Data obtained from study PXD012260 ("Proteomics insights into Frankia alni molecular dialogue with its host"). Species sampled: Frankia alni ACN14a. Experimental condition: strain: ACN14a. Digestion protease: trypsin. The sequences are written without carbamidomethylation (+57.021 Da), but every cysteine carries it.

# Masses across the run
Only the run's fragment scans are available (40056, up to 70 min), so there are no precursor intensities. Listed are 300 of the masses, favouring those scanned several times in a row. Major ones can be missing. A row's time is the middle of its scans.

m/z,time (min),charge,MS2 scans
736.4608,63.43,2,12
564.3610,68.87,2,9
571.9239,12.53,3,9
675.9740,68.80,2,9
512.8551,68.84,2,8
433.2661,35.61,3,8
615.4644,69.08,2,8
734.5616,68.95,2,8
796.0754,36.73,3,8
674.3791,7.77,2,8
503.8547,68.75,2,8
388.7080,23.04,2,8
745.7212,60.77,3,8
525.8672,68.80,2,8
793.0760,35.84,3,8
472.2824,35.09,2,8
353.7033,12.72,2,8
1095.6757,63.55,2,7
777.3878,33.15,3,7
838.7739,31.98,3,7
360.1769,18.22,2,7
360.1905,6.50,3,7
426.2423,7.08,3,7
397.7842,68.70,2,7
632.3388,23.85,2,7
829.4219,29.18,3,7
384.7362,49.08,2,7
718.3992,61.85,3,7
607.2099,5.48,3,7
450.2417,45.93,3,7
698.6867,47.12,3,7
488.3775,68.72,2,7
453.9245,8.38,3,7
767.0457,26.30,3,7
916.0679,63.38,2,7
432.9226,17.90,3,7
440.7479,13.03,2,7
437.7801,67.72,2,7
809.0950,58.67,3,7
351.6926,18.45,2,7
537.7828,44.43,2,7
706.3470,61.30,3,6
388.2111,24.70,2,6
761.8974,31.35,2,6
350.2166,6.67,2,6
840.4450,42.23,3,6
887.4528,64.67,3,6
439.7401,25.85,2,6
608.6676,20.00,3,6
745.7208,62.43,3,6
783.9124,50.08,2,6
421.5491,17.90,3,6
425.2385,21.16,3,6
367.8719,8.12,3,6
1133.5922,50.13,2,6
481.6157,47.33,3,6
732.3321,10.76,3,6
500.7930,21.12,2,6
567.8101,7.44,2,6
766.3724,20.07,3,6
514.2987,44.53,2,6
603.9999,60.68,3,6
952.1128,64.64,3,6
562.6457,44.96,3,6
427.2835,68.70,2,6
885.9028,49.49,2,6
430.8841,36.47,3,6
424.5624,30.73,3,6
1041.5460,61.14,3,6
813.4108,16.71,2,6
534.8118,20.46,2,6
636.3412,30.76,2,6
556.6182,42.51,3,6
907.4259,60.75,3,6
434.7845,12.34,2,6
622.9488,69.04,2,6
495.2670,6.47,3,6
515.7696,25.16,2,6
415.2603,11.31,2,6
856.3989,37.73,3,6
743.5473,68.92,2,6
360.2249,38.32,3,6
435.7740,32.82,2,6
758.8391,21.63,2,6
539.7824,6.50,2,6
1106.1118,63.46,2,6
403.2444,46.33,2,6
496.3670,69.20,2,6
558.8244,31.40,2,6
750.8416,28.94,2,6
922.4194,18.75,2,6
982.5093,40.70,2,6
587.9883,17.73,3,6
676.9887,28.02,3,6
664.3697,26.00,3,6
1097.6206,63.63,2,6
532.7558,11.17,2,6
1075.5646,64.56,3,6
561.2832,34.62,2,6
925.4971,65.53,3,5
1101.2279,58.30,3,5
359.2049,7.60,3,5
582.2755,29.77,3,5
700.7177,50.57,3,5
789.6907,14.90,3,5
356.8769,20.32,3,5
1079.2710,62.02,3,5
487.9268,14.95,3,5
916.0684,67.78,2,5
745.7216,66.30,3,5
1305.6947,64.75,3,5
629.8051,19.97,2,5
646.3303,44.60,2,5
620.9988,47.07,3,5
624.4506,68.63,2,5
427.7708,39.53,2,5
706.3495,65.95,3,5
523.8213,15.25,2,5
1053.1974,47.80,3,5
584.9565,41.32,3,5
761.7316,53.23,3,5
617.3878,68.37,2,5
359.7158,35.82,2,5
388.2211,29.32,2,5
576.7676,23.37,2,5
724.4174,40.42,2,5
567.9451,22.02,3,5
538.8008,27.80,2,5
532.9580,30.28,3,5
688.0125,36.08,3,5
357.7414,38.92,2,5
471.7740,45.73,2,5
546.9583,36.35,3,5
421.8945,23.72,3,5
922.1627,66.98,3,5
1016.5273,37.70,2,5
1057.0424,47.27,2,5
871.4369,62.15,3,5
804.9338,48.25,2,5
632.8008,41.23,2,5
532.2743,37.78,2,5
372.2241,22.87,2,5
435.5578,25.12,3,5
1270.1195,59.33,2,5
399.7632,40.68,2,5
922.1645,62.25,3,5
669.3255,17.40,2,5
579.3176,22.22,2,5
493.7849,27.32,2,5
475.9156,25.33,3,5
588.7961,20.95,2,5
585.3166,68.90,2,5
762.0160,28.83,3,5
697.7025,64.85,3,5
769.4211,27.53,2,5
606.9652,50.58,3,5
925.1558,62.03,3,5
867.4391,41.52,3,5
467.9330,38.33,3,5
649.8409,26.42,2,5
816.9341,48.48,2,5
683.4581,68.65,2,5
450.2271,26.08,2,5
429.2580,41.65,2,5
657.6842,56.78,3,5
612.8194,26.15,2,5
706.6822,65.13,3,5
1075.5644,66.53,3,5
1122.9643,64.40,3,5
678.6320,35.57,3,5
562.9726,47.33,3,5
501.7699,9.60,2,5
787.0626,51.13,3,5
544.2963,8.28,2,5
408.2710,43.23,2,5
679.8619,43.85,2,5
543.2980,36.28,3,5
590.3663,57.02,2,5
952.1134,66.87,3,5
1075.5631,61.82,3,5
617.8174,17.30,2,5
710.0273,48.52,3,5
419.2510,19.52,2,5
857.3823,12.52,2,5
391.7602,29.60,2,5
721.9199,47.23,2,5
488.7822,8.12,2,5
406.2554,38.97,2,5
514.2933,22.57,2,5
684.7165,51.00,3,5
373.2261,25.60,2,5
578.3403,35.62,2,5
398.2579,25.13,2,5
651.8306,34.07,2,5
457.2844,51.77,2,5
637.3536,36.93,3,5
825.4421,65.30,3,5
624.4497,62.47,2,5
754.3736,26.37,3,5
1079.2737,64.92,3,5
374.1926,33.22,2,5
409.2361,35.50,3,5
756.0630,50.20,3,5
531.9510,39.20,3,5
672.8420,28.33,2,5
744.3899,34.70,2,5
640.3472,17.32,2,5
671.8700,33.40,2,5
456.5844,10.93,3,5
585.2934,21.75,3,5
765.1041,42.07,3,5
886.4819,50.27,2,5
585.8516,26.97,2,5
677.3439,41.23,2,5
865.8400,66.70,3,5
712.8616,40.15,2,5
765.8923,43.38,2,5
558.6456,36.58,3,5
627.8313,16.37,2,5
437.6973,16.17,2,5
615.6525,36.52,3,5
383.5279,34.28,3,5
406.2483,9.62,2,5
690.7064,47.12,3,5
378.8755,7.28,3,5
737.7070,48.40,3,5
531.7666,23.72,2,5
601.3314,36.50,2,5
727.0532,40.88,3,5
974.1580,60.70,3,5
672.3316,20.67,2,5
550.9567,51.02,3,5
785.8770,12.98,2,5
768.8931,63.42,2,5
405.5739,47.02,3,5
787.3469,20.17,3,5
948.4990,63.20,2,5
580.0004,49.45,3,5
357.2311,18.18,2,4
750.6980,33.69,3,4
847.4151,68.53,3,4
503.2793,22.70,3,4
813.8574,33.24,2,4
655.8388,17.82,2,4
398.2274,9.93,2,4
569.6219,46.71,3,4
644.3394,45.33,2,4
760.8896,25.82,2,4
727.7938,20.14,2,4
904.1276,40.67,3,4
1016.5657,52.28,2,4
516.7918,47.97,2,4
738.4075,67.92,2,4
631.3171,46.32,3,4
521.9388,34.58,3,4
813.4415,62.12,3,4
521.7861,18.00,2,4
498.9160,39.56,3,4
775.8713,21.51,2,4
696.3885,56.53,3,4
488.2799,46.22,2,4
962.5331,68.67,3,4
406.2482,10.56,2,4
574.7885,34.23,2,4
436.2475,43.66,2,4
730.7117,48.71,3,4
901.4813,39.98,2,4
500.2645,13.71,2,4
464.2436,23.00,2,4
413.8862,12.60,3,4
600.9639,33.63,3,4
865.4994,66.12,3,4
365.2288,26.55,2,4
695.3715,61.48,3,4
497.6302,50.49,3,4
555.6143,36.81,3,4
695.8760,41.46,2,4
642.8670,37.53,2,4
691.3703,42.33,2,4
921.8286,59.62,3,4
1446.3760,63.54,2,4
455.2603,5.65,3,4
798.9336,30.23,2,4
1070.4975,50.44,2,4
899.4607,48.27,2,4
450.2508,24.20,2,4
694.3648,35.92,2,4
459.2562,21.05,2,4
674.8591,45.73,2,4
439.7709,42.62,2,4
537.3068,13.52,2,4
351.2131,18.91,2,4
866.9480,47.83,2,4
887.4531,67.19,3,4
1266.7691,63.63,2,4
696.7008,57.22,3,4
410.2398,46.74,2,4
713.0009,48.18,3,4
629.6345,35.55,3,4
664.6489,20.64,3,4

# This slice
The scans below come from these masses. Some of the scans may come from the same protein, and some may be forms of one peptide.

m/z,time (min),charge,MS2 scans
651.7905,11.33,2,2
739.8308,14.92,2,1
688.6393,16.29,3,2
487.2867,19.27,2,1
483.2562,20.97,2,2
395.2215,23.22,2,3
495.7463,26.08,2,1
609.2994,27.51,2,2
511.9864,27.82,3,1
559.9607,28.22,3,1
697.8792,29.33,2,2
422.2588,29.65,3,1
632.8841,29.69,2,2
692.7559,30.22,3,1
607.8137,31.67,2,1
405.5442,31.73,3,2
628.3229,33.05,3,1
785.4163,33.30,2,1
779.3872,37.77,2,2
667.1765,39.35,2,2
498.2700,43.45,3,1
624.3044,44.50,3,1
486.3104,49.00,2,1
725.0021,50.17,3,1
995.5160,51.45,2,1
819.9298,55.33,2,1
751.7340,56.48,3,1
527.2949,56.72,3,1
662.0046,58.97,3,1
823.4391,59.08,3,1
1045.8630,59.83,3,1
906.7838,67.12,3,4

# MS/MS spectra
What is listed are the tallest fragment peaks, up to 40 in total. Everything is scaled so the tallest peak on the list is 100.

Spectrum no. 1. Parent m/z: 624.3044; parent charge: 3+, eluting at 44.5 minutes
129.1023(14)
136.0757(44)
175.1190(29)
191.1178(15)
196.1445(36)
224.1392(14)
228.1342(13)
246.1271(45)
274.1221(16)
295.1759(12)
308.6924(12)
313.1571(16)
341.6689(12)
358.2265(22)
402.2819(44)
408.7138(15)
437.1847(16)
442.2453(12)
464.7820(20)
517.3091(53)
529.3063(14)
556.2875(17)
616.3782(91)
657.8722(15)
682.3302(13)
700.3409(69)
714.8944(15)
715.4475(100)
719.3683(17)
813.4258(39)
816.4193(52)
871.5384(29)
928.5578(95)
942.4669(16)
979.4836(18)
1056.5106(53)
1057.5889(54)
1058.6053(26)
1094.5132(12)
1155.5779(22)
Labelled peaks: y1-H2O 129.1023, imm Y 136.0757, a2 246.1271, b2 274.1221, y7(2+) 408.7138, b3 437.1847, y6 719.3683, y7 816.4193, y8 979.4836, y9 1094.5132
Call: CLYLNLDYPSAEREK
ID confidence: 90%
Source protein: AAA+ ATPase domain-containing protein (FRAAL1932, Q0RPF1)

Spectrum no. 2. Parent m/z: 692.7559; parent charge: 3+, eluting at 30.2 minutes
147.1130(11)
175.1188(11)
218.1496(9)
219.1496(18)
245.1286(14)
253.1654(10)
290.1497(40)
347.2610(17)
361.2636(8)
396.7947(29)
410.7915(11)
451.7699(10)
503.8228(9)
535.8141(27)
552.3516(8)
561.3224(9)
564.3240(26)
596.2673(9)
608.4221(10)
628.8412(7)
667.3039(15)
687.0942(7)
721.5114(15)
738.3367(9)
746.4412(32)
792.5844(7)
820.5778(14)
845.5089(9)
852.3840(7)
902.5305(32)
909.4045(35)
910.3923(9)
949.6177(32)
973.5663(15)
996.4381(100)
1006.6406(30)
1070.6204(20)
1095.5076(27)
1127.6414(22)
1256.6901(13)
Labelled peaks: y1 147.1130, y2 218.1496, b2-NH3 253.1654, b7(2+) 410.7915, y9(2+) 451.7699, b9(2+) 503.8228, y11(2+) 535.8141, b10(2+) 552.3516, y5 561.3224, y12(2+) 564.3240, b5 608.4221, y13(2+) 628.8412, b6 721.5114, y7 746.4412, a7 792.5844, b7 820.5778, y8 845.5089, y9 902.5305, b8 949.6177, y10 973.5663, b9 1006.6406, y11 1070.6204, y12 1127.6414, y13 1256.6901
Call: LRKPLLVEGPAGVGKTELAK
ID confidence: 99%
Source protein: AAA+ ATPase domain-containing protein (FRAAL1932, Q0RPF1)
Likely co-fragmented peptide: AAFVSGNAAYEER/2 at m/z 692.83, with y1 175.1188, b3 290.1497, y4 596.2673, y5 667.3039, y6 738.3367, y7 852.3840, y8 909.4045, y9 996.4381, y10 1095.5076

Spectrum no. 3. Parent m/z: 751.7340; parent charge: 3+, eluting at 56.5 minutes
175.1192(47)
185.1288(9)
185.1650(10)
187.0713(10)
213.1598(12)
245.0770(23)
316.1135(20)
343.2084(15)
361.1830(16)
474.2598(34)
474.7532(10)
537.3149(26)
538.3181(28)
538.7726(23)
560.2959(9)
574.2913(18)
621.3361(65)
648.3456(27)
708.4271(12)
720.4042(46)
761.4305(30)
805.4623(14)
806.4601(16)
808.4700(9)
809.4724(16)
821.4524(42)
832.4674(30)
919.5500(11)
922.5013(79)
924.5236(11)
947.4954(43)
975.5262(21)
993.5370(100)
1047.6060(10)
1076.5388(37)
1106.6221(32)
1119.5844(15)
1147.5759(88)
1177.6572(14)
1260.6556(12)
Labelled peaks: y1 175.1192, int LA 185.1288, int AD 187.0713, int DE 245.0770, int ADE 316.1135, y3 361.1830, b10(2+) 538.7726, b11(2+) 574.2913, y5 621.3361, b6 648.3456, y6 720.4042, b7 761.4305, y7 821.4524, b8 832.4674, y8 922.5013, b9 947.4954, y9-H2O 975.5262, y9 993.5370, b10 1076.5388, y10 1106.6221, a11 1119.5844, b11 1147.5759, y11 1177.6572, b12 1260.6556
Call: LRGTGYLADEAIATTVFLADR
ID confidence: 99%
Source protein: AAA+ ATPase domain-containing protein (FRAAL1932, Q0RPF1)

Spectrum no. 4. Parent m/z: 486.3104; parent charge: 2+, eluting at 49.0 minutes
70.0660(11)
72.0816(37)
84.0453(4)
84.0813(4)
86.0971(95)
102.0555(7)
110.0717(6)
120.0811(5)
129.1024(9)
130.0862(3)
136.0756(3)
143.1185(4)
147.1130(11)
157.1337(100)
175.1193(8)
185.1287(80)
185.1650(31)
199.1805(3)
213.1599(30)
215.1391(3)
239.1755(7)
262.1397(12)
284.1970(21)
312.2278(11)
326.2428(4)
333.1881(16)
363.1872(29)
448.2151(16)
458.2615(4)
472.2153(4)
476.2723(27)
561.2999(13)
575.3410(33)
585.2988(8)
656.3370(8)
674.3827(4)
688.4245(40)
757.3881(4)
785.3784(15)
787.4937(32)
Labelled peaks: imm V 72.0816, imm K-NH3 84.0813, imm L/I 86.0971, y1-H2O 129.1024, y1-NH3 130.0862, y1 147.1130, a2 157.1337, b2 185.1287, int LV-CO 185.1650, int LV 213.1599, int LT 215.1391, y2 262.1397, b3 284.1970, int VLV 312.2278, int LVL 326.2428, y3 363.1872, y4-H2O 458.2615, y4 476.2723, y5 575.3410, y6 688.4245, y7 787.4937
Call: ALVLVLTDK
ID confidence: 99%
Source protein: HNH nuclease domain-containing protein (FRAAL1848, Q0RPN2)
Likely co-fragmented peptide: DRAELAELLDTGR/3 at m/z 486.92, with y1 175.1193, y3 333.1881, y4 448.2151, b4 472.2153, y5 561.2999, b5 585.2988, b6 656.3370, y6 674.3827, b7 785.3784

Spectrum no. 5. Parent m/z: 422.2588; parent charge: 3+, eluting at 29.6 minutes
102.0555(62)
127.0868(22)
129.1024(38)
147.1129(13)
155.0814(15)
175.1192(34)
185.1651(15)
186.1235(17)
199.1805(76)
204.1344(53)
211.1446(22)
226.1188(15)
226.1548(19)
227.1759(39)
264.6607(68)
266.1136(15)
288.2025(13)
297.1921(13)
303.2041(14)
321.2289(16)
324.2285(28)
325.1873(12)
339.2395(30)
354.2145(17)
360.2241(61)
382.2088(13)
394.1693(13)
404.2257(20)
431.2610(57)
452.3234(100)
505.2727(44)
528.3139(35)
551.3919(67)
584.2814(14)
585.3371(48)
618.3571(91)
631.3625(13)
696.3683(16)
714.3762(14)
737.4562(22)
Labelled peaks: imm E 102.0555, int GP-CO 127.0868, y1-H2O 129.1024, y1 147.1129, int GP 155.0814, y2-H2O 186.1235, int LL-CO 199.1805, y2 204.1344, int PL 211.1446, int GPA 226.1188, b2 226.1548, int LL 227.1759, y6(2+) 264.6607, y3 303.2041, b3-H2O 321.2289, int PLL 324.2285, int PAGV 325.1873, b3 339.2395, y4 360.2241, int PAGVG 382.2088, y5 431.2610, b4 452.3234, y6 528.3139, b5 551.3919, y7 585.3371, y8-H2O 696.3683, y8 714.3762, b7 737.4562
Call: KPLLVEGPAGVGK
ID confidence: 99%
Source protein: AAA+ ATPase domain-containing protein (FRAAL1932, Q0RPF1)

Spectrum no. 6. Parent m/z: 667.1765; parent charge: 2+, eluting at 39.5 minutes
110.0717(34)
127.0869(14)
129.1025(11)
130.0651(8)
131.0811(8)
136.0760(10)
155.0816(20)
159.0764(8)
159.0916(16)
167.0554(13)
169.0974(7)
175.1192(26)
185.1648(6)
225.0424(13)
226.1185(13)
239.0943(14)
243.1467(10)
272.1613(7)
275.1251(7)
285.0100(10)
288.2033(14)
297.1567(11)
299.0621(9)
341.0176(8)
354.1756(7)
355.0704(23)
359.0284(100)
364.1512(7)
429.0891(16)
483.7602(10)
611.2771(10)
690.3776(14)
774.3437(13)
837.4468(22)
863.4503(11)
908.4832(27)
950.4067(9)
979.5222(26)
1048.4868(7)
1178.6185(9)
Labelled peaks: no assignments
Call: no confident match

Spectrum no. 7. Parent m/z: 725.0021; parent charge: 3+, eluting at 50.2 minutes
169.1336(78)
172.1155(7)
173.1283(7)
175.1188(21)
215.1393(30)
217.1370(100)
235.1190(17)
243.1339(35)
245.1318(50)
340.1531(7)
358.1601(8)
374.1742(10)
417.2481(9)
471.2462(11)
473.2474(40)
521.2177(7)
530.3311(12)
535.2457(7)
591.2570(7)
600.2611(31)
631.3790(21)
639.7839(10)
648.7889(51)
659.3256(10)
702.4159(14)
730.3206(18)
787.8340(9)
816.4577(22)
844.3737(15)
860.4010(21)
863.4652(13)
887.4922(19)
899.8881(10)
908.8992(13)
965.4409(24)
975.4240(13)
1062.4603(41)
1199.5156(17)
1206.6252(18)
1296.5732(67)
Labelled peaks: y1 175.1188, y3 417.2481, y4 530.3311, y5 631.3790, y6 702.4159, y7 816.4577, y8 887.4922
Call: YGLQTMCEGGGMANATIIER isolated at M+1
ID confidence: 90%
Source protein: 3-ketoacyl-CoA thiolase (Thiolase I, acetyl-CoA transferase) (fadA, Q0RG14)

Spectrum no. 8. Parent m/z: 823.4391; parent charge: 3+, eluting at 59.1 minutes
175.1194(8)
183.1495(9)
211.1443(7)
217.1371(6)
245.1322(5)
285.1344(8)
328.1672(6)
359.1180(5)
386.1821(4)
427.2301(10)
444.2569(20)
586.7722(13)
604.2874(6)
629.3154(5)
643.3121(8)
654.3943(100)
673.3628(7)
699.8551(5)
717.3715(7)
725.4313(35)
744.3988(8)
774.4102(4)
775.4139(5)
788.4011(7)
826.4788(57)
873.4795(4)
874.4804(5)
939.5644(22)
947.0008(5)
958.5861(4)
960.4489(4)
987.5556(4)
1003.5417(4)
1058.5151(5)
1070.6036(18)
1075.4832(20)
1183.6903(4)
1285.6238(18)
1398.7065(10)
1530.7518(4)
Labelled peaks: y1 175.1194, int PL-CO 183.1495, int PL 211.1443, int LM-CO 217.1371, int LM 245.1322, b2 285.1344, int AGDD 359.1180, b3 386.1821, y4-NH3 427.2301, y4 444.2569, b11(2+) 586.7722, b5 604.2874, b12(2+) 643.3121, y6 654.3943, b13(2+) 699.8551, b6 717.3715, y7 725.4313, y8 826.4788, y9 939.5644, b9 960.4489, y10 1070.6036, b10 1075.4832, y11 1183.6903, b12 1285.6238, b13 1398.7065
Call: FHTFALAGDDPLLMLTAPIPATR
ID confidence: 99%
Source protein: 3-ketoacyl-CoA thiolase (Thiolase I, acetyl-CoA transferase) (fadA, Q0RG14)

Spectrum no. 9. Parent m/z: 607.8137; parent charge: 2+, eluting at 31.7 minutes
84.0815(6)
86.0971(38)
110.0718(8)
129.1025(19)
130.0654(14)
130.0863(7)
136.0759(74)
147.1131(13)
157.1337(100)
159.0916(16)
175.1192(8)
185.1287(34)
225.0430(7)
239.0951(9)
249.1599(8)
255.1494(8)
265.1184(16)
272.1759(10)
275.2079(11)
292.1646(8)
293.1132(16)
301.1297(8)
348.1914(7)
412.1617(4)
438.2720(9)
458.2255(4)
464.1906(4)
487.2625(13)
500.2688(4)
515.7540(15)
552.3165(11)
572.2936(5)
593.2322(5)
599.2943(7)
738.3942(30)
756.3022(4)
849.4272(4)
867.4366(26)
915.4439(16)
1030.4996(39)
Labelled peaks: imm K-NH3 84.0815, imm L/I 86.0971, y1-H2O 129.1025, y1-NH3 130.0863, imm Y 136.0759, y1 147.1131, a2 157.1337, imm W 159.0916, b2 185.1287, int YE-CO 265.1184, y2 275.2079, int YK 292.1646, int YE 293.1132, int WN 301.1297, b3 348.1914, y3 438.2720, int WNY 464.1906, y7(2+) 515.7540, y4 552.3165, y8(2+) 572.2936, int YEWN 593.2322, y5 738.3942, y6-H2O 849.4272, y6 867.4366, y7 1030.4996
Call: ALYEWNYKK
ID confidence: 99%
Source protein: AAA+ ATPase domain-containing protein (FRAAL1932, Q0RPF1)

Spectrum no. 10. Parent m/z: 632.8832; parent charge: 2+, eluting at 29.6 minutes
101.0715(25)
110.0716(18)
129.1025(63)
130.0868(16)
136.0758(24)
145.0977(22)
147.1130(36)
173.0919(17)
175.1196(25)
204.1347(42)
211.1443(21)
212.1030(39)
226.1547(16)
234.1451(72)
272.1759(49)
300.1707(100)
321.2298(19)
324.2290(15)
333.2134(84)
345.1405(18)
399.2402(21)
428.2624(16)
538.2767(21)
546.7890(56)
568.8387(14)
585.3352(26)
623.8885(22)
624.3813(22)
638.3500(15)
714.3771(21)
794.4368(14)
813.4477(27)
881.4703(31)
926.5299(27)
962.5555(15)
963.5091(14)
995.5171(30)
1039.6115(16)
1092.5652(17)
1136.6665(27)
Same neutral mass as scan 5, at another charge and at about the same time. The peaks in common include scan 5's b2, y1, y2, y7 and y8.
Labelled peaks: y1-H2O 129.1025, y1-NH3 130.0868, y1 147.1130, y2 204.1347, b2 226.1547, b3-H2O 321.2298, int PLL 324.2290, y12(2+) 568.8387, y7 585.3352, y8 714.3771, y9 813.4477, y10 926.5299, b10 962.5555, y11 1039.6115, y12 1136.6665
Call: KPLLVEGPAGVGK
ID confidence: 99%
Source protein: AAA+ ATPase domain-containing protein (FRAAL1932, Q0RPF1)

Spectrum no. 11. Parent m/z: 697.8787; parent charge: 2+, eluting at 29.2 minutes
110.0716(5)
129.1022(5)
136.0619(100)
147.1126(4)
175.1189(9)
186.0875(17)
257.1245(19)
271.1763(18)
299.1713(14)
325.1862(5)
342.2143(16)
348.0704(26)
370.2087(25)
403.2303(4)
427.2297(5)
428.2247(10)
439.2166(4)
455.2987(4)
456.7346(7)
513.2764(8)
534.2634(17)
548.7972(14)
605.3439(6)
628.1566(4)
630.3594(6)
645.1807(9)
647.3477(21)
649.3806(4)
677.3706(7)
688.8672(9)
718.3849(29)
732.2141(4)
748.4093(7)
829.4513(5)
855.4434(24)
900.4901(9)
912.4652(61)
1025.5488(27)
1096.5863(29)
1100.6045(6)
Labelled peaks: imm H 110.0716, y1 175.1189, b3 186.0875, a4 271.1763, b4 299.1713, a5 342.2143, b5 370.2087, y9(2+) 428.2247, y10(2+) 456.7346, y11(2+) 513.2764, y6 534.2634, y12(2+) 548.7972, y13(2+) 605.3439, y7 647.3477, a8 649.3806, b8 677.3706, precursor-H2O(2+) 688.8672, y8 718.3849, b9 748.4093, y9 855.4434, y10 912.4652, y11 1025.5488, y12 1096.5863
Call: GGAIALGHALGGSGTR
ID confidence: 99%
Source protein: 3-ketoacyl-CoA thiolase (Thiolase I, acetyl-CoA transferase) (fadA, Q0RG14)

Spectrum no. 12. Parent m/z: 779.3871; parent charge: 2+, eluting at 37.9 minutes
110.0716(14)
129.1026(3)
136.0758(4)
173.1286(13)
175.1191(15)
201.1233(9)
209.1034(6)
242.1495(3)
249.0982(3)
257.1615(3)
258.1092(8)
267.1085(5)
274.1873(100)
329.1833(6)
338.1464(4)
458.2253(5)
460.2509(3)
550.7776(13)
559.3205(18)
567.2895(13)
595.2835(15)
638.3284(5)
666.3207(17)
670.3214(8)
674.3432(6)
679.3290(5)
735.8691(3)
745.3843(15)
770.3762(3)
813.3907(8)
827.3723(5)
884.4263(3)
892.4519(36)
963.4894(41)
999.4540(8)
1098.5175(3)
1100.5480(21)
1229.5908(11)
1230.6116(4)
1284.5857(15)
Labelled peaks: imm H 110.0716, a2 173.1286, y1 175.1191, b2 201.1233, int HA 209.1034, int LQ 242.1495, int EH-H2O 249.0982, y2-NH3 257.1615, int QE 258.1092, int EH 267.1085, y2 274.1873, b3 329.1833, int EHA 338.1464, b4 458.2253, y4 460.2509, y10(2+) 550.7776, y5 559.3205, a5 567.2895, b5 595.2835, a6 638.3284, b6 666.3207, y12-H2O(2+) 670.3214, y6 674.3432, y12(2+) 679.3290, y13(2+) 735.8691, y7 745.3843, precursor-H2O(2+) 770.3762, b7 813.3907, b8 884.4263, y8 892.4519, y9 963.4894, b9 999.4540, b10 1098.5175, y10 1100.5480, y11 1229.5908, b12 1284.5857
Call: SLQEHAFADVADVR
ID confidence: 99%
Source protein: AAA+ ATPase domain-containing protein (FRAAL1932, Q0RPF1)

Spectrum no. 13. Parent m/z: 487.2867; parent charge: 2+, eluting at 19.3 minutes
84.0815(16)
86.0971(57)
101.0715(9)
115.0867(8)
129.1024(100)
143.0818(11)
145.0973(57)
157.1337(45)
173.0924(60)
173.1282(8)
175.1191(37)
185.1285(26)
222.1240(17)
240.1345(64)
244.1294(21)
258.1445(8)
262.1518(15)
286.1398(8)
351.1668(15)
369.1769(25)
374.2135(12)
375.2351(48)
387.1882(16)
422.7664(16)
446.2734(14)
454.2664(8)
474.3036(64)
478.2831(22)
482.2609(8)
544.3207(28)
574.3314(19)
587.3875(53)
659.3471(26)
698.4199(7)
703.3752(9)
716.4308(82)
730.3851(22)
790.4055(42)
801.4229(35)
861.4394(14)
Labelled peaks: imm K-NH3 84.0815, imm L/I 86.0971, y1 175.1191, b2-H2O 240.1345, b2 258.1445, y2 262.1518, b3-H2O 369.1769, y3 375.2351, b3 387.1882, y7(2+) 422.7664, y4 474.3036, precursor-H2O(2+) 478.2831, b4-H2O 482.2609, y5 587.3875, y6-H2O 698.4199, y6 716.4308
Call: EKEIVLSR
ID confidence: 99%
Source protein: AAA+ ATPase domain-containing protein (FRAAL1932, Q0RPF1)
Likely co-fragmented peptide: TAAADGLAGAR/2 at m/z 487.26, with b2 173.0924, b3 244.1294, y4 374.2135, y6 544.3207, y7 659.3471, y8 730.3851, y9 801.4229

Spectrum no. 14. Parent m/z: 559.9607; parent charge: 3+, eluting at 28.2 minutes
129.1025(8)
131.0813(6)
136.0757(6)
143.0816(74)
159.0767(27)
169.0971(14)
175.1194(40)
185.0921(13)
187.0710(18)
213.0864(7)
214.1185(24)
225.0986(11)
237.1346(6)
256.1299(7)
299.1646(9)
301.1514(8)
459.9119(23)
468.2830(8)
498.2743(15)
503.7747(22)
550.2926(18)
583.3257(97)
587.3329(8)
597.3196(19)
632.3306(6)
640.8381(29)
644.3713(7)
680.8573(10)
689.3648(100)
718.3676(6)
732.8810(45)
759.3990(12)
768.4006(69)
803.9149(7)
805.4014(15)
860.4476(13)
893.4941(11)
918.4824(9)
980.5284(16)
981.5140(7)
Labelled peaks: int AS-CO 131.0813, b2 143.0816, int AS 159.0767, y1 175.1194, int SP 185.0921, int PD 213.0864, b3 214.1185, int ASP 256.1299, y4(2+) 299.1646, b4 301.1514, y3 468.2830, y8(2+) 498.2743, y10(2+) 583.3257, y4 597.3196, y11-NH3(2+) 632.3306, y11(2+) 640.8381, y12-NH3(2+) 680.8573, y12(2+) 689.3648, y13(2+) 732.8810, y14-H2O(2+) 759.3990, y14(2+) 768.4006, y15(2+) 803.9149
Call: AAASPDGLAVIDEHRR
ID confidence: 99%
Source protein: Long-chain-fatty-acid-CoA ligase (FRAAL5272, Q0RF46)

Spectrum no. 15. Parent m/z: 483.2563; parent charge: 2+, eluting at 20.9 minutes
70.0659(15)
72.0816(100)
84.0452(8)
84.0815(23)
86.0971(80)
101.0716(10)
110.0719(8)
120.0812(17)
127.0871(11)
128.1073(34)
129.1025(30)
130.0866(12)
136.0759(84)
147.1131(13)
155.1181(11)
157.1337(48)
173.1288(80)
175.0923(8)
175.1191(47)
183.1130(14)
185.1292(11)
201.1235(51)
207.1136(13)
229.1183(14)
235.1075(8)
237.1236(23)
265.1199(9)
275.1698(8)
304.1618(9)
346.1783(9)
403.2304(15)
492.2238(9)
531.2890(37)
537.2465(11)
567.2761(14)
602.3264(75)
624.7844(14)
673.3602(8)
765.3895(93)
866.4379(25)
Labelled peaks: imm V 72.0816, imm E-H2O 84.0452, imm Q 101.0716, imm Y 136.0759, a2 173.1288, y1 175.1191, b2-H2O 183.1130, b2 201.1235, int YA-CO 207.1136, int VE 229.1183, int YA 235.1075, int TY-CO 237.1236, int TY 265.1199, y2 304.1618, b3-H2O 346.1783, y3 403.2304, y4 531.2890, y5 602.3264, y6 765.3895, y7 866.4379
Call: VTYAQVER
ID confidence: 99%
Source protein: Ribosome maturation factor RimP (rimP, Q0RDS1)

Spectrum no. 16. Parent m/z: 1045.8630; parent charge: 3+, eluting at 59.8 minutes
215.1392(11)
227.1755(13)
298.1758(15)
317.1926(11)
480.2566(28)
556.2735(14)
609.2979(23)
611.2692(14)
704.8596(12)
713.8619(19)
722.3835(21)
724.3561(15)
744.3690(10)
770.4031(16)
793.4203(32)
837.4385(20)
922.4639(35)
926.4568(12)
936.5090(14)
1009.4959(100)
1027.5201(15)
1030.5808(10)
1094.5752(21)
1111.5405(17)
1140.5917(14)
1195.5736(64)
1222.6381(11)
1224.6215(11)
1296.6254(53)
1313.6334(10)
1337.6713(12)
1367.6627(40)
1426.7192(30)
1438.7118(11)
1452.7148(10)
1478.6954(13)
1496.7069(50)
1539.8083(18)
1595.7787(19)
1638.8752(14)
Labelled peaks: int SPL 298.1758, y5 611.2692, y6 724.3561, b6 744.3690, y7 837.4385, y8 936.5090, b9-H2O 1027.5201, y10-CH4SO 1030.5808, y10 1094.5752, y12 1222.6381, b12-NH3 1296.6254, y13 1337.6713, y14 1438.7118
Call: FPEIAWSITPGNSSPLTDGASAVLIM[Oxidation]SETK
ID confidence: 90%
Source protein: 3-ketoacyl-CoA thiolase (Thiolase I, acetyl-CoA transferase) (fadA, Q0RG14)
Likely co-fragmented peptide: LTTPLIRDDDTGQLVEATWSEALEYAAR/3 at m/z 1045.53, with b2 215.1392, y3 317.1926, y4 480.2566, y5 609.2979, y6 722.3835, y7 793.4203, y8 922.4639, y9 1009.4959, b10 1140.5917, y10 1195.5736, y12 1367.6627, b13 1426.7192, y13 1496.7069, b14 1539.8083, y14 1595.7787, b15 1638.8752

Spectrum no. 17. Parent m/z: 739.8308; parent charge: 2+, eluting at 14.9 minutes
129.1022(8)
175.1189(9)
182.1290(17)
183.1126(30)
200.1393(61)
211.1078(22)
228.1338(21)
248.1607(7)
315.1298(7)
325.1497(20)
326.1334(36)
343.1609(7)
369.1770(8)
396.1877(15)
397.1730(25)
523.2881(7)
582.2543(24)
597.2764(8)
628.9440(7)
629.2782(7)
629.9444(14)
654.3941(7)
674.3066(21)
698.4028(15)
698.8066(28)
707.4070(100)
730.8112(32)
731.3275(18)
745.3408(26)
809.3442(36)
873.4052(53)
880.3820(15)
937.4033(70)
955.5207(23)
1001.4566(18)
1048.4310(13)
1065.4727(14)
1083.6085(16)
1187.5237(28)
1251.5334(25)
Labelled peaks: y1 175.1189, a2 200.1393, b2-NH3 211.1078, b2 228.1338, int DAQ 315.1298, b3-H2O 325.1497, b3-NH3 326.1334, b3 343.1609, b4-H2O 396.1877, b4-NH3 397.1730, b6-NH3 582.2543, y6-CH4SO 674.3066, y7 809.3442, y9-CH4SO 873.4052, y8 880.3820, y9 937.4033, y10-NH3 1048.4310, y12-CH4SO 1187.5237, y12 1251.5334
Call: QVDAQGAAGEEM[Oxidation]TR
ID confidence: 99%
Source protein: Ribosome maturation factor RimP (rimP, Q0RDS1)

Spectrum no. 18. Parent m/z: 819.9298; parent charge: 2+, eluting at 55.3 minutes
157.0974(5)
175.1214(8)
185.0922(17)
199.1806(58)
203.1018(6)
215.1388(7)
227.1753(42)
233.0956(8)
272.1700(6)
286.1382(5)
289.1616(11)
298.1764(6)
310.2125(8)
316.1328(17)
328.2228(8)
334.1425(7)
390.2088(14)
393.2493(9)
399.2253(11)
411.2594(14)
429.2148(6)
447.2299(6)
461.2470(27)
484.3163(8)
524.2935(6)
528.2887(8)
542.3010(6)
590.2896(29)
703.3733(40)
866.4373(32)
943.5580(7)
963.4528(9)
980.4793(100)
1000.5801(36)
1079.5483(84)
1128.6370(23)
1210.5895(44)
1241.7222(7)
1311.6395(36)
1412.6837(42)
Labelled peaks: y1 175.1214, int TT-H2O 185.0922, a2 199.1806, int TT 203.1018, int LT 215.1388, b2 227.1753, int TM 233.0956, y3 289.1616, b3-H2O 310.2125, int TTM-H2O 316.1328, b3 328.2228, int TTM 334.1425, y4 390.2088, b4-H2O 411.2594, int LTTM 447.2299, y5 461.2470, b5-H2O 542.3010, y6 590.2896, y7 703.3733, y8 866.4373, y9-NH3 963.4528, y9 980.4793, y10 1079.5483, y11 1210.5895, y12 1311.6395, y13 1412.6837
Call: LLTTMVNYLEATGGR
ID confidence: 99%
Source protein: 3-ketoacyl-CoA thiolase (Thiolase I, acetyl-CoA transferase) (fadA, Q0RG14)

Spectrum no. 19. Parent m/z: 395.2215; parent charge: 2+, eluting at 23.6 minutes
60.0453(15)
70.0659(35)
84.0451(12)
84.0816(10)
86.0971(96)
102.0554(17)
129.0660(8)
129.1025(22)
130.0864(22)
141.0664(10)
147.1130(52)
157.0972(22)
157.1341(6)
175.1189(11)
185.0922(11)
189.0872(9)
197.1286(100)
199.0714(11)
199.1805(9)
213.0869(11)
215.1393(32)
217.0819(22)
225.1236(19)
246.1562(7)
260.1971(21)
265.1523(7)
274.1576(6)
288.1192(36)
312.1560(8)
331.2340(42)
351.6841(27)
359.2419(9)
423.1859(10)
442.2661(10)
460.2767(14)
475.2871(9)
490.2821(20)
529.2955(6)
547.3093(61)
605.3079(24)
Labelled peaks: imm S 60.0453, imm E-H2O 84.0451, imm K-NH3 84.0816, imm L/I 86.0971, a1 102.0554, y1-H2O 129.1025, y1-NH3 130.0864, y1 147.1130, int SE-CO 189.0872, int SE-H2O 199.0714, a2 215.1393, int SE 217.0819, b2-H2O 225.1236, y2 260.1971, y5-H2O(2+) 265.1523, y5(2+) 274.1576, int SEA 288.1192, b3-H2O 312.1560, y3 331.2340, y4-H2O 442.2661, y4 460.2767, y5-H2O 529.2955, y5 547.3093
Call: ELSEALK
ID confidence: 99%
Source protein: AAA+ ATPase domain-containing protein (FRAAL1932, Q0RPF1)

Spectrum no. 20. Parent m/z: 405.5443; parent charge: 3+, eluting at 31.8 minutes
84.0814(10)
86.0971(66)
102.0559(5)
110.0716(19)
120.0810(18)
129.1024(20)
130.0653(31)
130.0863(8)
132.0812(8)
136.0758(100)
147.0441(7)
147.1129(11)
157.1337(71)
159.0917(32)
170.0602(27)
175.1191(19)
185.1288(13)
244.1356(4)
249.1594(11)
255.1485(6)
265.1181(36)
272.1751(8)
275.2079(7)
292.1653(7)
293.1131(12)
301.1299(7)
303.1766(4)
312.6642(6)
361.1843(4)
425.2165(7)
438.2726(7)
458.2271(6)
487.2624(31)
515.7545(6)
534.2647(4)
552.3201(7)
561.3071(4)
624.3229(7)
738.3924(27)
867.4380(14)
The same neutral mass as scan 9, at another charge and at about the same time. The peaks in common include scan 9's b2, y1, y2, y3, y4, y5, y6 and y7(2+).
Labelled peaks: imm K-NH3 84.0814, imm L/I 86.0971, imm E 102.0559, y1-H2O 129.1024, y1-NH3 130.0863, imm Y 136.0758, y1 147.1129, a2 157.1337, imm W 159.0917, b2 185.1288, int YE-CO 265.1181, y2 275.2079, int YK 292.1653, int YE 293.1131, int WN 301.1299, y5-NH3(2+) 361.1843, y6-H2O(2+) 425.2165, y3 438.2726, y7(2+) 515.7545, y4 552.3201, y5 738.3924, y6 867.4380
Call: ALYEWNYKK
ID confidence: 99%
Source protein: AAA+ ATPase domain-containing protein (FRAAL1932, Q0RPF1)

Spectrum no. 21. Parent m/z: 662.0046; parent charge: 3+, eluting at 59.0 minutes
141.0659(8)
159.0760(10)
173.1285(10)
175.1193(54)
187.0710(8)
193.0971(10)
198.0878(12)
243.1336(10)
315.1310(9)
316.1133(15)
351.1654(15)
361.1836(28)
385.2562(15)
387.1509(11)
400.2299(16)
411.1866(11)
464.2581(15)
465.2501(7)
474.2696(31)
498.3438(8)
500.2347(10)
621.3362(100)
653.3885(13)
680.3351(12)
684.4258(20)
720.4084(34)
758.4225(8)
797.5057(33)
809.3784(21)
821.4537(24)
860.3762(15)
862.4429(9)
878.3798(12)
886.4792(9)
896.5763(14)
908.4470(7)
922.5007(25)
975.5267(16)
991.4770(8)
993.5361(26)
Relative to scan 3, this peptide measures about 269.19 Da lighter. Shared peaks include that scan's y1, y3, y5, y6, y7, y8 and y9. Moved by the same mass: that scan's b11 to 878.3798 (b9 here), b12 to 991.4770 (b10 here).
Labelled peaks: b2-H2O 141.0659, b2 159.0760, y1 175.1193, int AD 187.0710, b3-H2O 198.0878, int ADE 316.1133, y3 361.1836, int ADEA 387.1509, y4 474.2696, y5 621.3362, y6 720.4084, y7 821.4537, b9-H2O 860.3762, b9 878.3798, y8 922.5007, y9-H2O 975.5267, b10 991.4770, y9 993.5361
Call: GTGYLADEAIATTVFLADR
ID confidence: 99%
Source protein: AAA+ ATPase domain-containing protein (FRAAL1932, Q0RPF1)

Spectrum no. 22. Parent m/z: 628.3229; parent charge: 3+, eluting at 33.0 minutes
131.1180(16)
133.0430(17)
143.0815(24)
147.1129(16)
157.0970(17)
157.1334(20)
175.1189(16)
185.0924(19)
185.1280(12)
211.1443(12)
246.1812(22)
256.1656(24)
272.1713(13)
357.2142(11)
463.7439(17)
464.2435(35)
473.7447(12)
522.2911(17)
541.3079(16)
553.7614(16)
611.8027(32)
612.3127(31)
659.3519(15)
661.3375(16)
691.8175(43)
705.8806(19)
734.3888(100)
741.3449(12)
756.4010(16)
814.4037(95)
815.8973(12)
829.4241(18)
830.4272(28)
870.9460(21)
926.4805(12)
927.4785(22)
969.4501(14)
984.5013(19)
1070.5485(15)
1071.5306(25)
Labelled peaks: imm C(cam) 133.0430, b2 143.0815, y1 147.1129, y2 246.1812, b3 256.1656, y3-H2O 357.2142, y4 522.2911, y5 659.3519, y13(2+) 705.8806, y14(2+) 734.3888, b9 814.4037, y16(2+) 870.9460
Call: AALCGGAGRPEALHFEVK
ID confidence: 99%
Source protein: Long-chain-fatty-acid-CoA ligase (FRAAL5272, Q0RF46)

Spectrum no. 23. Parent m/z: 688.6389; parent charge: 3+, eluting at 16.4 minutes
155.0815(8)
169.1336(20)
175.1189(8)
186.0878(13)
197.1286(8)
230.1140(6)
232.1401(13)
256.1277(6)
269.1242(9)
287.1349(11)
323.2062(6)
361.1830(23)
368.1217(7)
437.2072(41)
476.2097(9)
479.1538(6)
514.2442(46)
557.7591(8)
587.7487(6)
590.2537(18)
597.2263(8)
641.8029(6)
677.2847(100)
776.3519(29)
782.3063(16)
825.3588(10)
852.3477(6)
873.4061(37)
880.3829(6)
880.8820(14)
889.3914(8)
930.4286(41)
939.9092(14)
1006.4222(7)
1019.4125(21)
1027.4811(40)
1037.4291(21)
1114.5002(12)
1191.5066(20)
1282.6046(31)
Labelled peaks: int PG 155.0815, int PV-CO 169.1336, y1 175.1189, b3 186.0878, int PV 197.1286, int TQ 230.1140, y2 232.1401, int PAS 256.1277, b4-H2O 269.1242, b4 287.1349, y3 361.1830, int DDH 368.1217, y8(2+) 437.2072, y4 476.2097, y10(2+) 514.2442, y11(2+) 557.7591, y5 590.2537, y13(2+) 641.8029, y6 677.2847, y7 776.3519, b8 782.3063, y16(2+) 825.3588, y8 873.4061, y17-H2O(2+) 880.3829, y17-NH3(2+) 880.8820, y17(2+) 889.3914, y9 930.4286, y18(2+) 939.9092, b11-H2O 1019.4125, y10 1027.4811, b11 1037.4291, b13 1191.5066, y13 1282.6046
Call: GGATQDDHPASPGPVSNDEGR
ID confidence: 99%
Source protein: Ribosome maturation factor RimP (rimP, Q0RDS1)

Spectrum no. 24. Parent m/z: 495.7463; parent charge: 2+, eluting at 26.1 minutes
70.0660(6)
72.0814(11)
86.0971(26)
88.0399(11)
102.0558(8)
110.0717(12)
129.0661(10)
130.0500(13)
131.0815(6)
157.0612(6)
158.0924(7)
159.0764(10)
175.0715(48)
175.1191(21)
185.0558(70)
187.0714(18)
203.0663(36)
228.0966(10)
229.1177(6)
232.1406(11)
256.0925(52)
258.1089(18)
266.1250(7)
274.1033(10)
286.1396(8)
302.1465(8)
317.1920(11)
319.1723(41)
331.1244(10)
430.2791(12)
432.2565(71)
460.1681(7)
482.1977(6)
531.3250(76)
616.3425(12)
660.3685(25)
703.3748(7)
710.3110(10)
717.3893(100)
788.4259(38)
Labelled peaks: imm V 72.0814, imm L/I 86.0971, a1 88.0399, imm E 102.0558, int AG 129.0661, int SA-CO 131.0815, y1-NH3 158.0924, int SA 159.0764, a2 175.0715, y1 175.1191, b2-H2O 185.0558, int GE 187.0714, b2 203.0663, int EV 229.1177, y2 232.1406, b3-H2O 256.0925, int AGE 258.1089, b3 274.1033, int GEV 286.1396, y3-NH3 302.1465, y3 319.1723, b4 331.1244, y4 432.2565, b5 460.1681, y5 531.3250, y6 660.3685, y7 717.3893, y8 788.4259
Call: DSAGEVLSGR
ID confidence: 99%
Source protein: Ribosome maturation factor RimP (rimP, Q0RDS1)

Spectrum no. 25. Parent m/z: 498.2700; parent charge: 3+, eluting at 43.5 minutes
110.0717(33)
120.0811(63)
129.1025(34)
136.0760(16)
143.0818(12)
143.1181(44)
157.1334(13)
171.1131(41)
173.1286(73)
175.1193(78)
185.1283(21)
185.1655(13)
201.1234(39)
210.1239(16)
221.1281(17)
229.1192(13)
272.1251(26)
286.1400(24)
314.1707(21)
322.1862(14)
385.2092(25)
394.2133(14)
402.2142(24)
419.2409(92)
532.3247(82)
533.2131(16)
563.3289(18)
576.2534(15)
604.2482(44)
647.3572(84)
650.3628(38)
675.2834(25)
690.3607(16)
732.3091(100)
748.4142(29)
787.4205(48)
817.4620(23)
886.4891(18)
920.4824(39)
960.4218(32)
Labelled peaks: imm H 110.0717, imm F 120.0811, a2 143.1181, b2 171.1131, y1 175.1193, y2 322.1862, y7-H2O(2+) 385.2092, y7(2+) 394.2133, y5 563.3289, y6 650.3628, y13(2+) 690.3607, y7 787.4205, y8 886.4891
Call: IGTTSFVHSAGLFR
ID confidence: 99%
Source protein: Uncharacterized protein (FRAAL3789, Q0RJ80)
Likely co-fragmented peptide: CRDTAAGLDLPFR/3 at m/z 497.92, with y3 419.2409, y4 532.3247, b4 533.2131, b5 604.2482, b6 675.2834, b7 732.3091, y7 817.4620, b9 960.4218

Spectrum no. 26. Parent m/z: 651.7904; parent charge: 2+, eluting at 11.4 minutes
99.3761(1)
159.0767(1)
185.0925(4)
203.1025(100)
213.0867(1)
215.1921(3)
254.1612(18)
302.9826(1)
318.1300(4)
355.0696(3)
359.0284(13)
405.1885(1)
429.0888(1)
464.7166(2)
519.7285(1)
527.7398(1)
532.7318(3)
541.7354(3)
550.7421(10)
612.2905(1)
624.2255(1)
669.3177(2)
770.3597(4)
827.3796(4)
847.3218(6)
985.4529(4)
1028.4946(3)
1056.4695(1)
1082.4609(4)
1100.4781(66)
Labelled peaks: int TG 159.0767, y2-H2O 185.0925, y2 203.1025, int DP 213.0867, b2 254.1612, y3 318.1300, b8-H2O(2+) 405.1885, b9(2+) 464.7166, b11-H2O(2+) 541.7354, b11(2+) 550.7421, b5 612.2905, b6 669.3177, b7 770.3597, b8 827.3796, b10 985.4529, b11-H2O 1082.4609, b11 1100.4781
Call: PRPCTGTGTGDPS
ID confidence: 99%
Source protein: Acetyltransferase (FRAAL5990, Q0RD58)

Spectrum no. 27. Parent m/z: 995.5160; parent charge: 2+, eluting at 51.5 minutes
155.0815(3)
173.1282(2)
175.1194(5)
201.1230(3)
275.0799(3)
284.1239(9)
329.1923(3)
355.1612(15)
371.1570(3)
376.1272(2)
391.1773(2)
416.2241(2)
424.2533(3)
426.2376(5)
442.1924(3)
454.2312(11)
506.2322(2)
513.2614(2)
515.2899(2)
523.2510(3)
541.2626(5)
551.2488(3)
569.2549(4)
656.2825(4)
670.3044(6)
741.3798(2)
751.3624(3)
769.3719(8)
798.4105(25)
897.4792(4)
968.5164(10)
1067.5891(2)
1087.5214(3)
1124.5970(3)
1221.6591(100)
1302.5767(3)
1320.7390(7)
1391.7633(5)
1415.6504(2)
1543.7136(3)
Labelled peaks: int PG 155.0815, y1 175.1194, a2 201.1230, int PGE 284.1239, y3 329.1923, int PGEA 355.1612, int SPGE 371.1570, y4 416.2241, int PGVAV 424.2533, int PGEAV 454.2312, y5 515.2899, b7 670.3044, a8 741.3798, b8-H2O 751.3624, b8 769.3719, y8 798.4105, y9 897.4792, y10 968.5164, y11 1067.5891, y12 1124.5970, y13 1221.6591, y14 1320.7390, y15 1391.7633
Call: DISPGEAVPGVAVPGEVSPGR
ID confidence: 98%
Source protein: Long-chain-fatty-acid-CoA ligase (FRAAL5272, Q0RF46)

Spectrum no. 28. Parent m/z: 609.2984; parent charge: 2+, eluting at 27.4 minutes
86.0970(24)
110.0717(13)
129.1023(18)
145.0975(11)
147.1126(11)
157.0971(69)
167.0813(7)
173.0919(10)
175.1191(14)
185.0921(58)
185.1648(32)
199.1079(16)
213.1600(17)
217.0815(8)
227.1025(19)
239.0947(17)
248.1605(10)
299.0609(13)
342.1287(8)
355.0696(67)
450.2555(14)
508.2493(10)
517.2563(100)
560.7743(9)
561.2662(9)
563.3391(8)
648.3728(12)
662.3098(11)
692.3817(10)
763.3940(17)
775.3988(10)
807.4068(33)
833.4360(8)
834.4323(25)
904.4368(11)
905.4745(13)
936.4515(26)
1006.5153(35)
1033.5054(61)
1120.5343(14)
Labelled peaks: no assignments
Call: no confident match

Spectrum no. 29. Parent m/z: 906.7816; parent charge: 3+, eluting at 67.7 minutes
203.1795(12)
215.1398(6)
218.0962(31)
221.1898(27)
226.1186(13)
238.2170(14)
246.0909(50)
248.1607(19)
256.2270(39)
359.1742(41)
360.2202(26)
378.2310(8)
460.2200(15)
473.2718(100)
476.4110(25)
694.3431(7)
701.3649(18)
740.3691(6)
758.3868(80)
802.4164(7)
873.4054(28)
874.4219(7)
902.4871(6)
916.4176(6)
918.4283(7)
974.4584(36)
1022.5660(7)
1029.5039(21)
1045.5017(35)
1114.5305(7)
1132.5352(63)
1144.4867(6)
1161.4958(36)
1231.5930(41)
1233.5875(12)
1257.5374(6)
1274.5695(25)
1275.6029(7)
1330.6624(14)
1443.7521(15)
Labelled peaks: no assignments
Call: not identified
Part of the spectrum fits: NMITGAAQMDGAILVVSATDGPMPQTK/3 at m/z 906.45, with b2 246.0909, y2 248.1607, b3 359.1742, b4 460.2200, y4 473.2718, y6 701.3649, y7 758.3868, y9 974.4584, y10 1045.5017, y11 1132.5352, b12 1161.4958, y12 1231.5930, y13 1330.6624, y14 1443.7521

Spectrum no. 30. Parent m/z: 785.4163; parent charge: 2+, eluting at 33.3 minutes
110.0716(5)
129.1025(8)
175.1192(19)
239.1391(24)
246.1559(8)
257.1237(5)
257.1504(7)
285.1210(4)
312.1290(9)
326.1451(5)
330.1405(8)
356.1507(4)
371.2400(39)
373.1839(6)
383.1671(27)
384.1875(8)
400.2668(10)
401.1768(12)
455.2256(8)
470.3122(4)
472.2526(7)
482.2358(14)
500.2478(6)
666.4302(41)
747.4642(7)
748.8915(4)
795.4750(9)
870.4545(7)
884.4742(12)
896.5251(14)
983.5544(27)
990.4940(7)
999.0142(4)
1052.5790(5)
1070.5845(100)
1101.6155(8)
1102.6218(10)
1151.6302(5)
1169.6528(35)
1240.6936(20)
Labelled peaks: y1 175.1192, int GGAA 257.1237, b5-H2O 312.1290, b5 330.1405, y3 371.2400, a6 373.1839, b6-H2O 383.1671, b6 401.1768, y4 470.3122, a7 472.2526, b7-H2O 482.2358, b7 500.2478, y6 666.4302, y7 795.4750, y8 896.5251, y9 983.5544, y10-H2O 1052.5790, y10 1070.5845, y11-H2O 1151.6302, y11 1169.6528, y12 1240.6936
Call: GSGGAAVSSTEPVVPVR
ID confidence: 99%
Source protein: Long-chain-fatty-acid-CoA ligase (FRAAL5272, Q0RF46)

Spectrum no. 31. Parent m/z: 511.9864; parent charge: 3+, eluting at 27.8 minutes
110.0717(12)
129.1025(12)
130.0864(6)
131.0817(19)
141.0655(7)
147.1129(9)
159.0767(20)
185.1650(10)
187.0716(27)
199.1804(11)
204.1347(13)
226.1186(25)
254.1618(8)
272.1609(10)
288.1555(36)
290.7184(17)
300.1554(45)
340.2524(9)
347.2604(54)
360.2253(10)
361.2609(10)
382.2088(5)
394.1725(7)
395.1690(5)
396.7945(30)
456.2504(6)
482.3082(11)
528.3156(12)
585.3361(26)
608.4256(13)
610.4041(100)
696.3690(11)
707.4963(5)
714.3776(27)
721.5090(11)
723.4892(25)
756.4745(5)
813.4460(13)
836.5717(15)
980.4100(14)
Against scan 5, the neutral mass is about 269.18 Da heavier. Recurring here: scan 5's y1, y2, y4, y6, y7 and y8. Moved by the same mass: that scan's b3 to 608.4256 (b5 here), b4 to 721.5090 (b6 here).
Labelled peaks: y1-H2O 129.1025, y1-NH3 130.0864, y1 147.1129, y2 204.1347, int GPA 226.1186, y4 360.2253, b6(2+) 361.2609, int PAGVG 382.2088, y6 528.3156, y7 585.3361, b5 608.4256, y8-H2O 696.3690, y8 714.3776, b6 721.5090, y9 813.4460
Call: LRKPLLVEGPAGVGK
ID confidence: 99%
Source protein: AAA+ ATPase domain-containing protein (FRAAL1932, Q0RPF1)
Likely co-fragmented peptide: GEIIPRPIK/2 at m/z 511.82, with b2 187.0716, b3 300.1554, y5 610.4041, y6 723.4892, y7 836.5717

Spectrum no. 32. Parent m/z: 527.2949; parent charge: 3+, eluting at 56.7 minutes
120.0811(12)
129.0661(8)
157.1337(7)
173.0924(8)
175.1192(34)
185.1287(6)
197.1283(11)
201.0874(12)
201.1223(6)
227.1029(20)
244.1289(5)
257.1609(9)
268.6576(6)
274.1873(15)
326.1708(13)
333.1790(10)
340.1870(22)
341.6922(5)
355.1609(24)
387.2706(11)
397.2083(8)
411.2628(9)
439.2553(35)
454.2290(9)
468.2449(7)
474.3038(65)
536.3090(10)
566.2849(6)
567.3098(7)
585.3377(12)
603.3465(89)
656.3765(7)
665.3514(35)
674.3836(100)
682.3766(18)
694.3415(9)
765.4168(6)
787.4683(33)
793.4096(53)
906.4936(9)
Labelled peaks: int LA-CO 157.1337, int AE-CO 173.0924, y1 175.1192, int LA 185.1287, b2 197.1283, int AE 201.0874, int SL 201.1223, int PE 227.1029, y2-NH3 257.1609, y2 274.1873, b3 326.1708, int PEL 340.1870, int PEQ 355.1609, y3 387.2706, a4 411.2628, b4 439.2553, int LPEQ 468.2449, y4 474.3038, b5 536.3090, int PELPE 566.2849, y5-H2O 585.3377, y5 603.3465, y6-H2O 656.3765, b6 665.3514, y6 674.3836, int PELPEQ 694.3415, a7 765.4168, y7 787.4683, b7 793.4096, b8 906.4936
Call: VPELPEQLAESLVR
ID confidence: 85%
Alternative assignments: PVELPEQLAESLVR, 15%
Source protein: AAA+ ATPase domain-containing protein (FRAAL1932, Q0RPF1)

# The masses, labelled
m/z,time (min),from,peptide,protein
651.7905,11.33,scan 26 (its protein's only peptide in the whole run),PRPCTGTGTGDPS,Acetyltransferase (Q0RD58) (rests on one peptide)
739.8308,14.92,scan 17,QVDAQGAAGEEM[Oxidation]TR,rimP
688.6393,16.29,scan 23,GGATQDDHPASPGPVSNDEGR,rimP
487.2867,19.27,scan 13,EKEIVLSR,AAA+ ATPase domain-containing protein (Q0RPF1)
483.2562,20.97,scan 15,VTYAQVER,rimP
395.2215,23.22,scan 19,ELSEALK,AAA+ ATPase domain-containing protein (Q0RPF1)
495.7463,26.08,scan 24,DSAGEVLSGR,rimP
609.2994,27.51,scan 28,not assigned,-
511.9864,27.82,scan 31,LRKPLLVEGPAGVGK,AAA+ ATPase domain-containing protein (Q0RPF1)
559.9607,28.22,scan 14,AAASPDGLAVIDEHRR,Long-chain-fatty-acid-CoA ligase (Q0RF46)
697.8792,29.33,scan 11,GGAIALGHALGGSGTR,fadA
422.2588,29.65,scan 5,KPLLVEGPAGVGK,AAA+ ATPase domain-containing protein (Q0RPF1)
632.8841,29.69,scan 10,KPLLVEGPAGVGK,AAA+ ATPase domain-containing protein (Q0RPF1)
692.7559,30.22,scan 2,LRKPLLVEGPAGVGKTELAK,AAA+ ATPase domain-containing protein (Q0RPF1)
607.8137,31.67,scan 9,ALYEWNYKK,AAA+ ATPase domain-containing protein (Q0RPF1)
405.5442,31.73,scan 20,ALYEWNYKK,AAA+ ATPase domain-containing protein (Q0RPF1)
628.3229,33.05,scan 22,AALCGGAGRPEALHFEVK,Long-chain-fatty-acid-CoA ligase (Q0RF46)
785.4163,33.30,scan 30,GSGGAAVSSTEPVVPVR,Long-chain-fatty-acid-CoA ligase (Q0RF46)
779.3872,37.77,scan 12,SLQEHAFADVADVR,AAA+ ATPase domain-containing protein (Q0RPF1)
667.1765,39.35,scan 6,not assigned,-
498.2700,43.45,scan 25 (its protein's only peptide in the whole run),IGTTSFVHSAGLFR,Uncharacterized protein (Q0RJ80) (rests on one peptide)
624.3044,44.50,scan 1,CLYLNLDYPSAEREK,AAA+ ATPase domain-containing protein (Q0RPF1)
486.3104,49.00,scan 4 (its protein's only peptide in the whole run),ALVLVLTDK,HNH nuclease domain-containing protein (Q0RPN2) (rests on one peptide)
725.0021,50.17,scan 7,YGLQTMCEGGGMANATIIER isolated at M+1,fadA
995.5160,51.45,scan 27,DISPGEAVPGVAVPGEVSPGR,Long-chain-fatty-acid-CoA ligase (Q0RF46)
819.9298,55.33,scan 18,LLTTMVNYLEATGGR,fadA
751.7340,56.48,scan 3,LRGTGYLADEAIATTVFLADR,AAA+ ATPase domain-containing protein (Q0RPF1)
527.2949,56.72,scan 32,VPELPEQLAESLVR,AAA+ ATPase domain-containing protein (Q0RPF1)
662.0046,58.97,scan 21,GTGYLADEAIATTVFLADR,AAA+ ATPase domain-containing protein (Q0RPF1)
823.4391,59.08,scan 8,FHTFALAGDDPLLMLTAPIPATR,fadA
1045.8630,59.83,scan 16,FPEIAWSITPGNSSPLTDGASAVLIM[Oxidation]SETK,fadA
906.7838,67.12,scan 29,not assigned,-

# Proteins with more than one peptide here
- Scans 1, 2, 3, 5, 9, 10, 12, 13, 19, 20, 21, 31 and 32: 11 peptides of AAA+ ATPase domain-containing protein (FRAAL1932, Q0RPF1). These scans cover residues 10-23, 26-66, 90-98, 195-201 and 204-238 of its 303 residues.
- Scans 7, 8, 11, 16 and 18: 5 peptides of 3-ketoacyl-CoA thiolase (Thiolase I, acetyl-CoA transferase) (fadA, Q0RG14). These scans cover residues 239-268, 280-302 and 346-396 of its 397 residues.
- Scans 14, 22, 27 and 30: 4 peptides of Long-chain-fatty-acid-CoA ligase (FRAAL5272, Q0RF46). These scans cover residues 16-31, 150-187 and 304-321 of its 535 residues.
- Scans 15, 17, 23 and 24: 4 peptides of Ribosome maturation factor RimP (rimP, Q0RDS1). These scans cover residues 69-78, 109-116 and 163-197 of its 197 residues.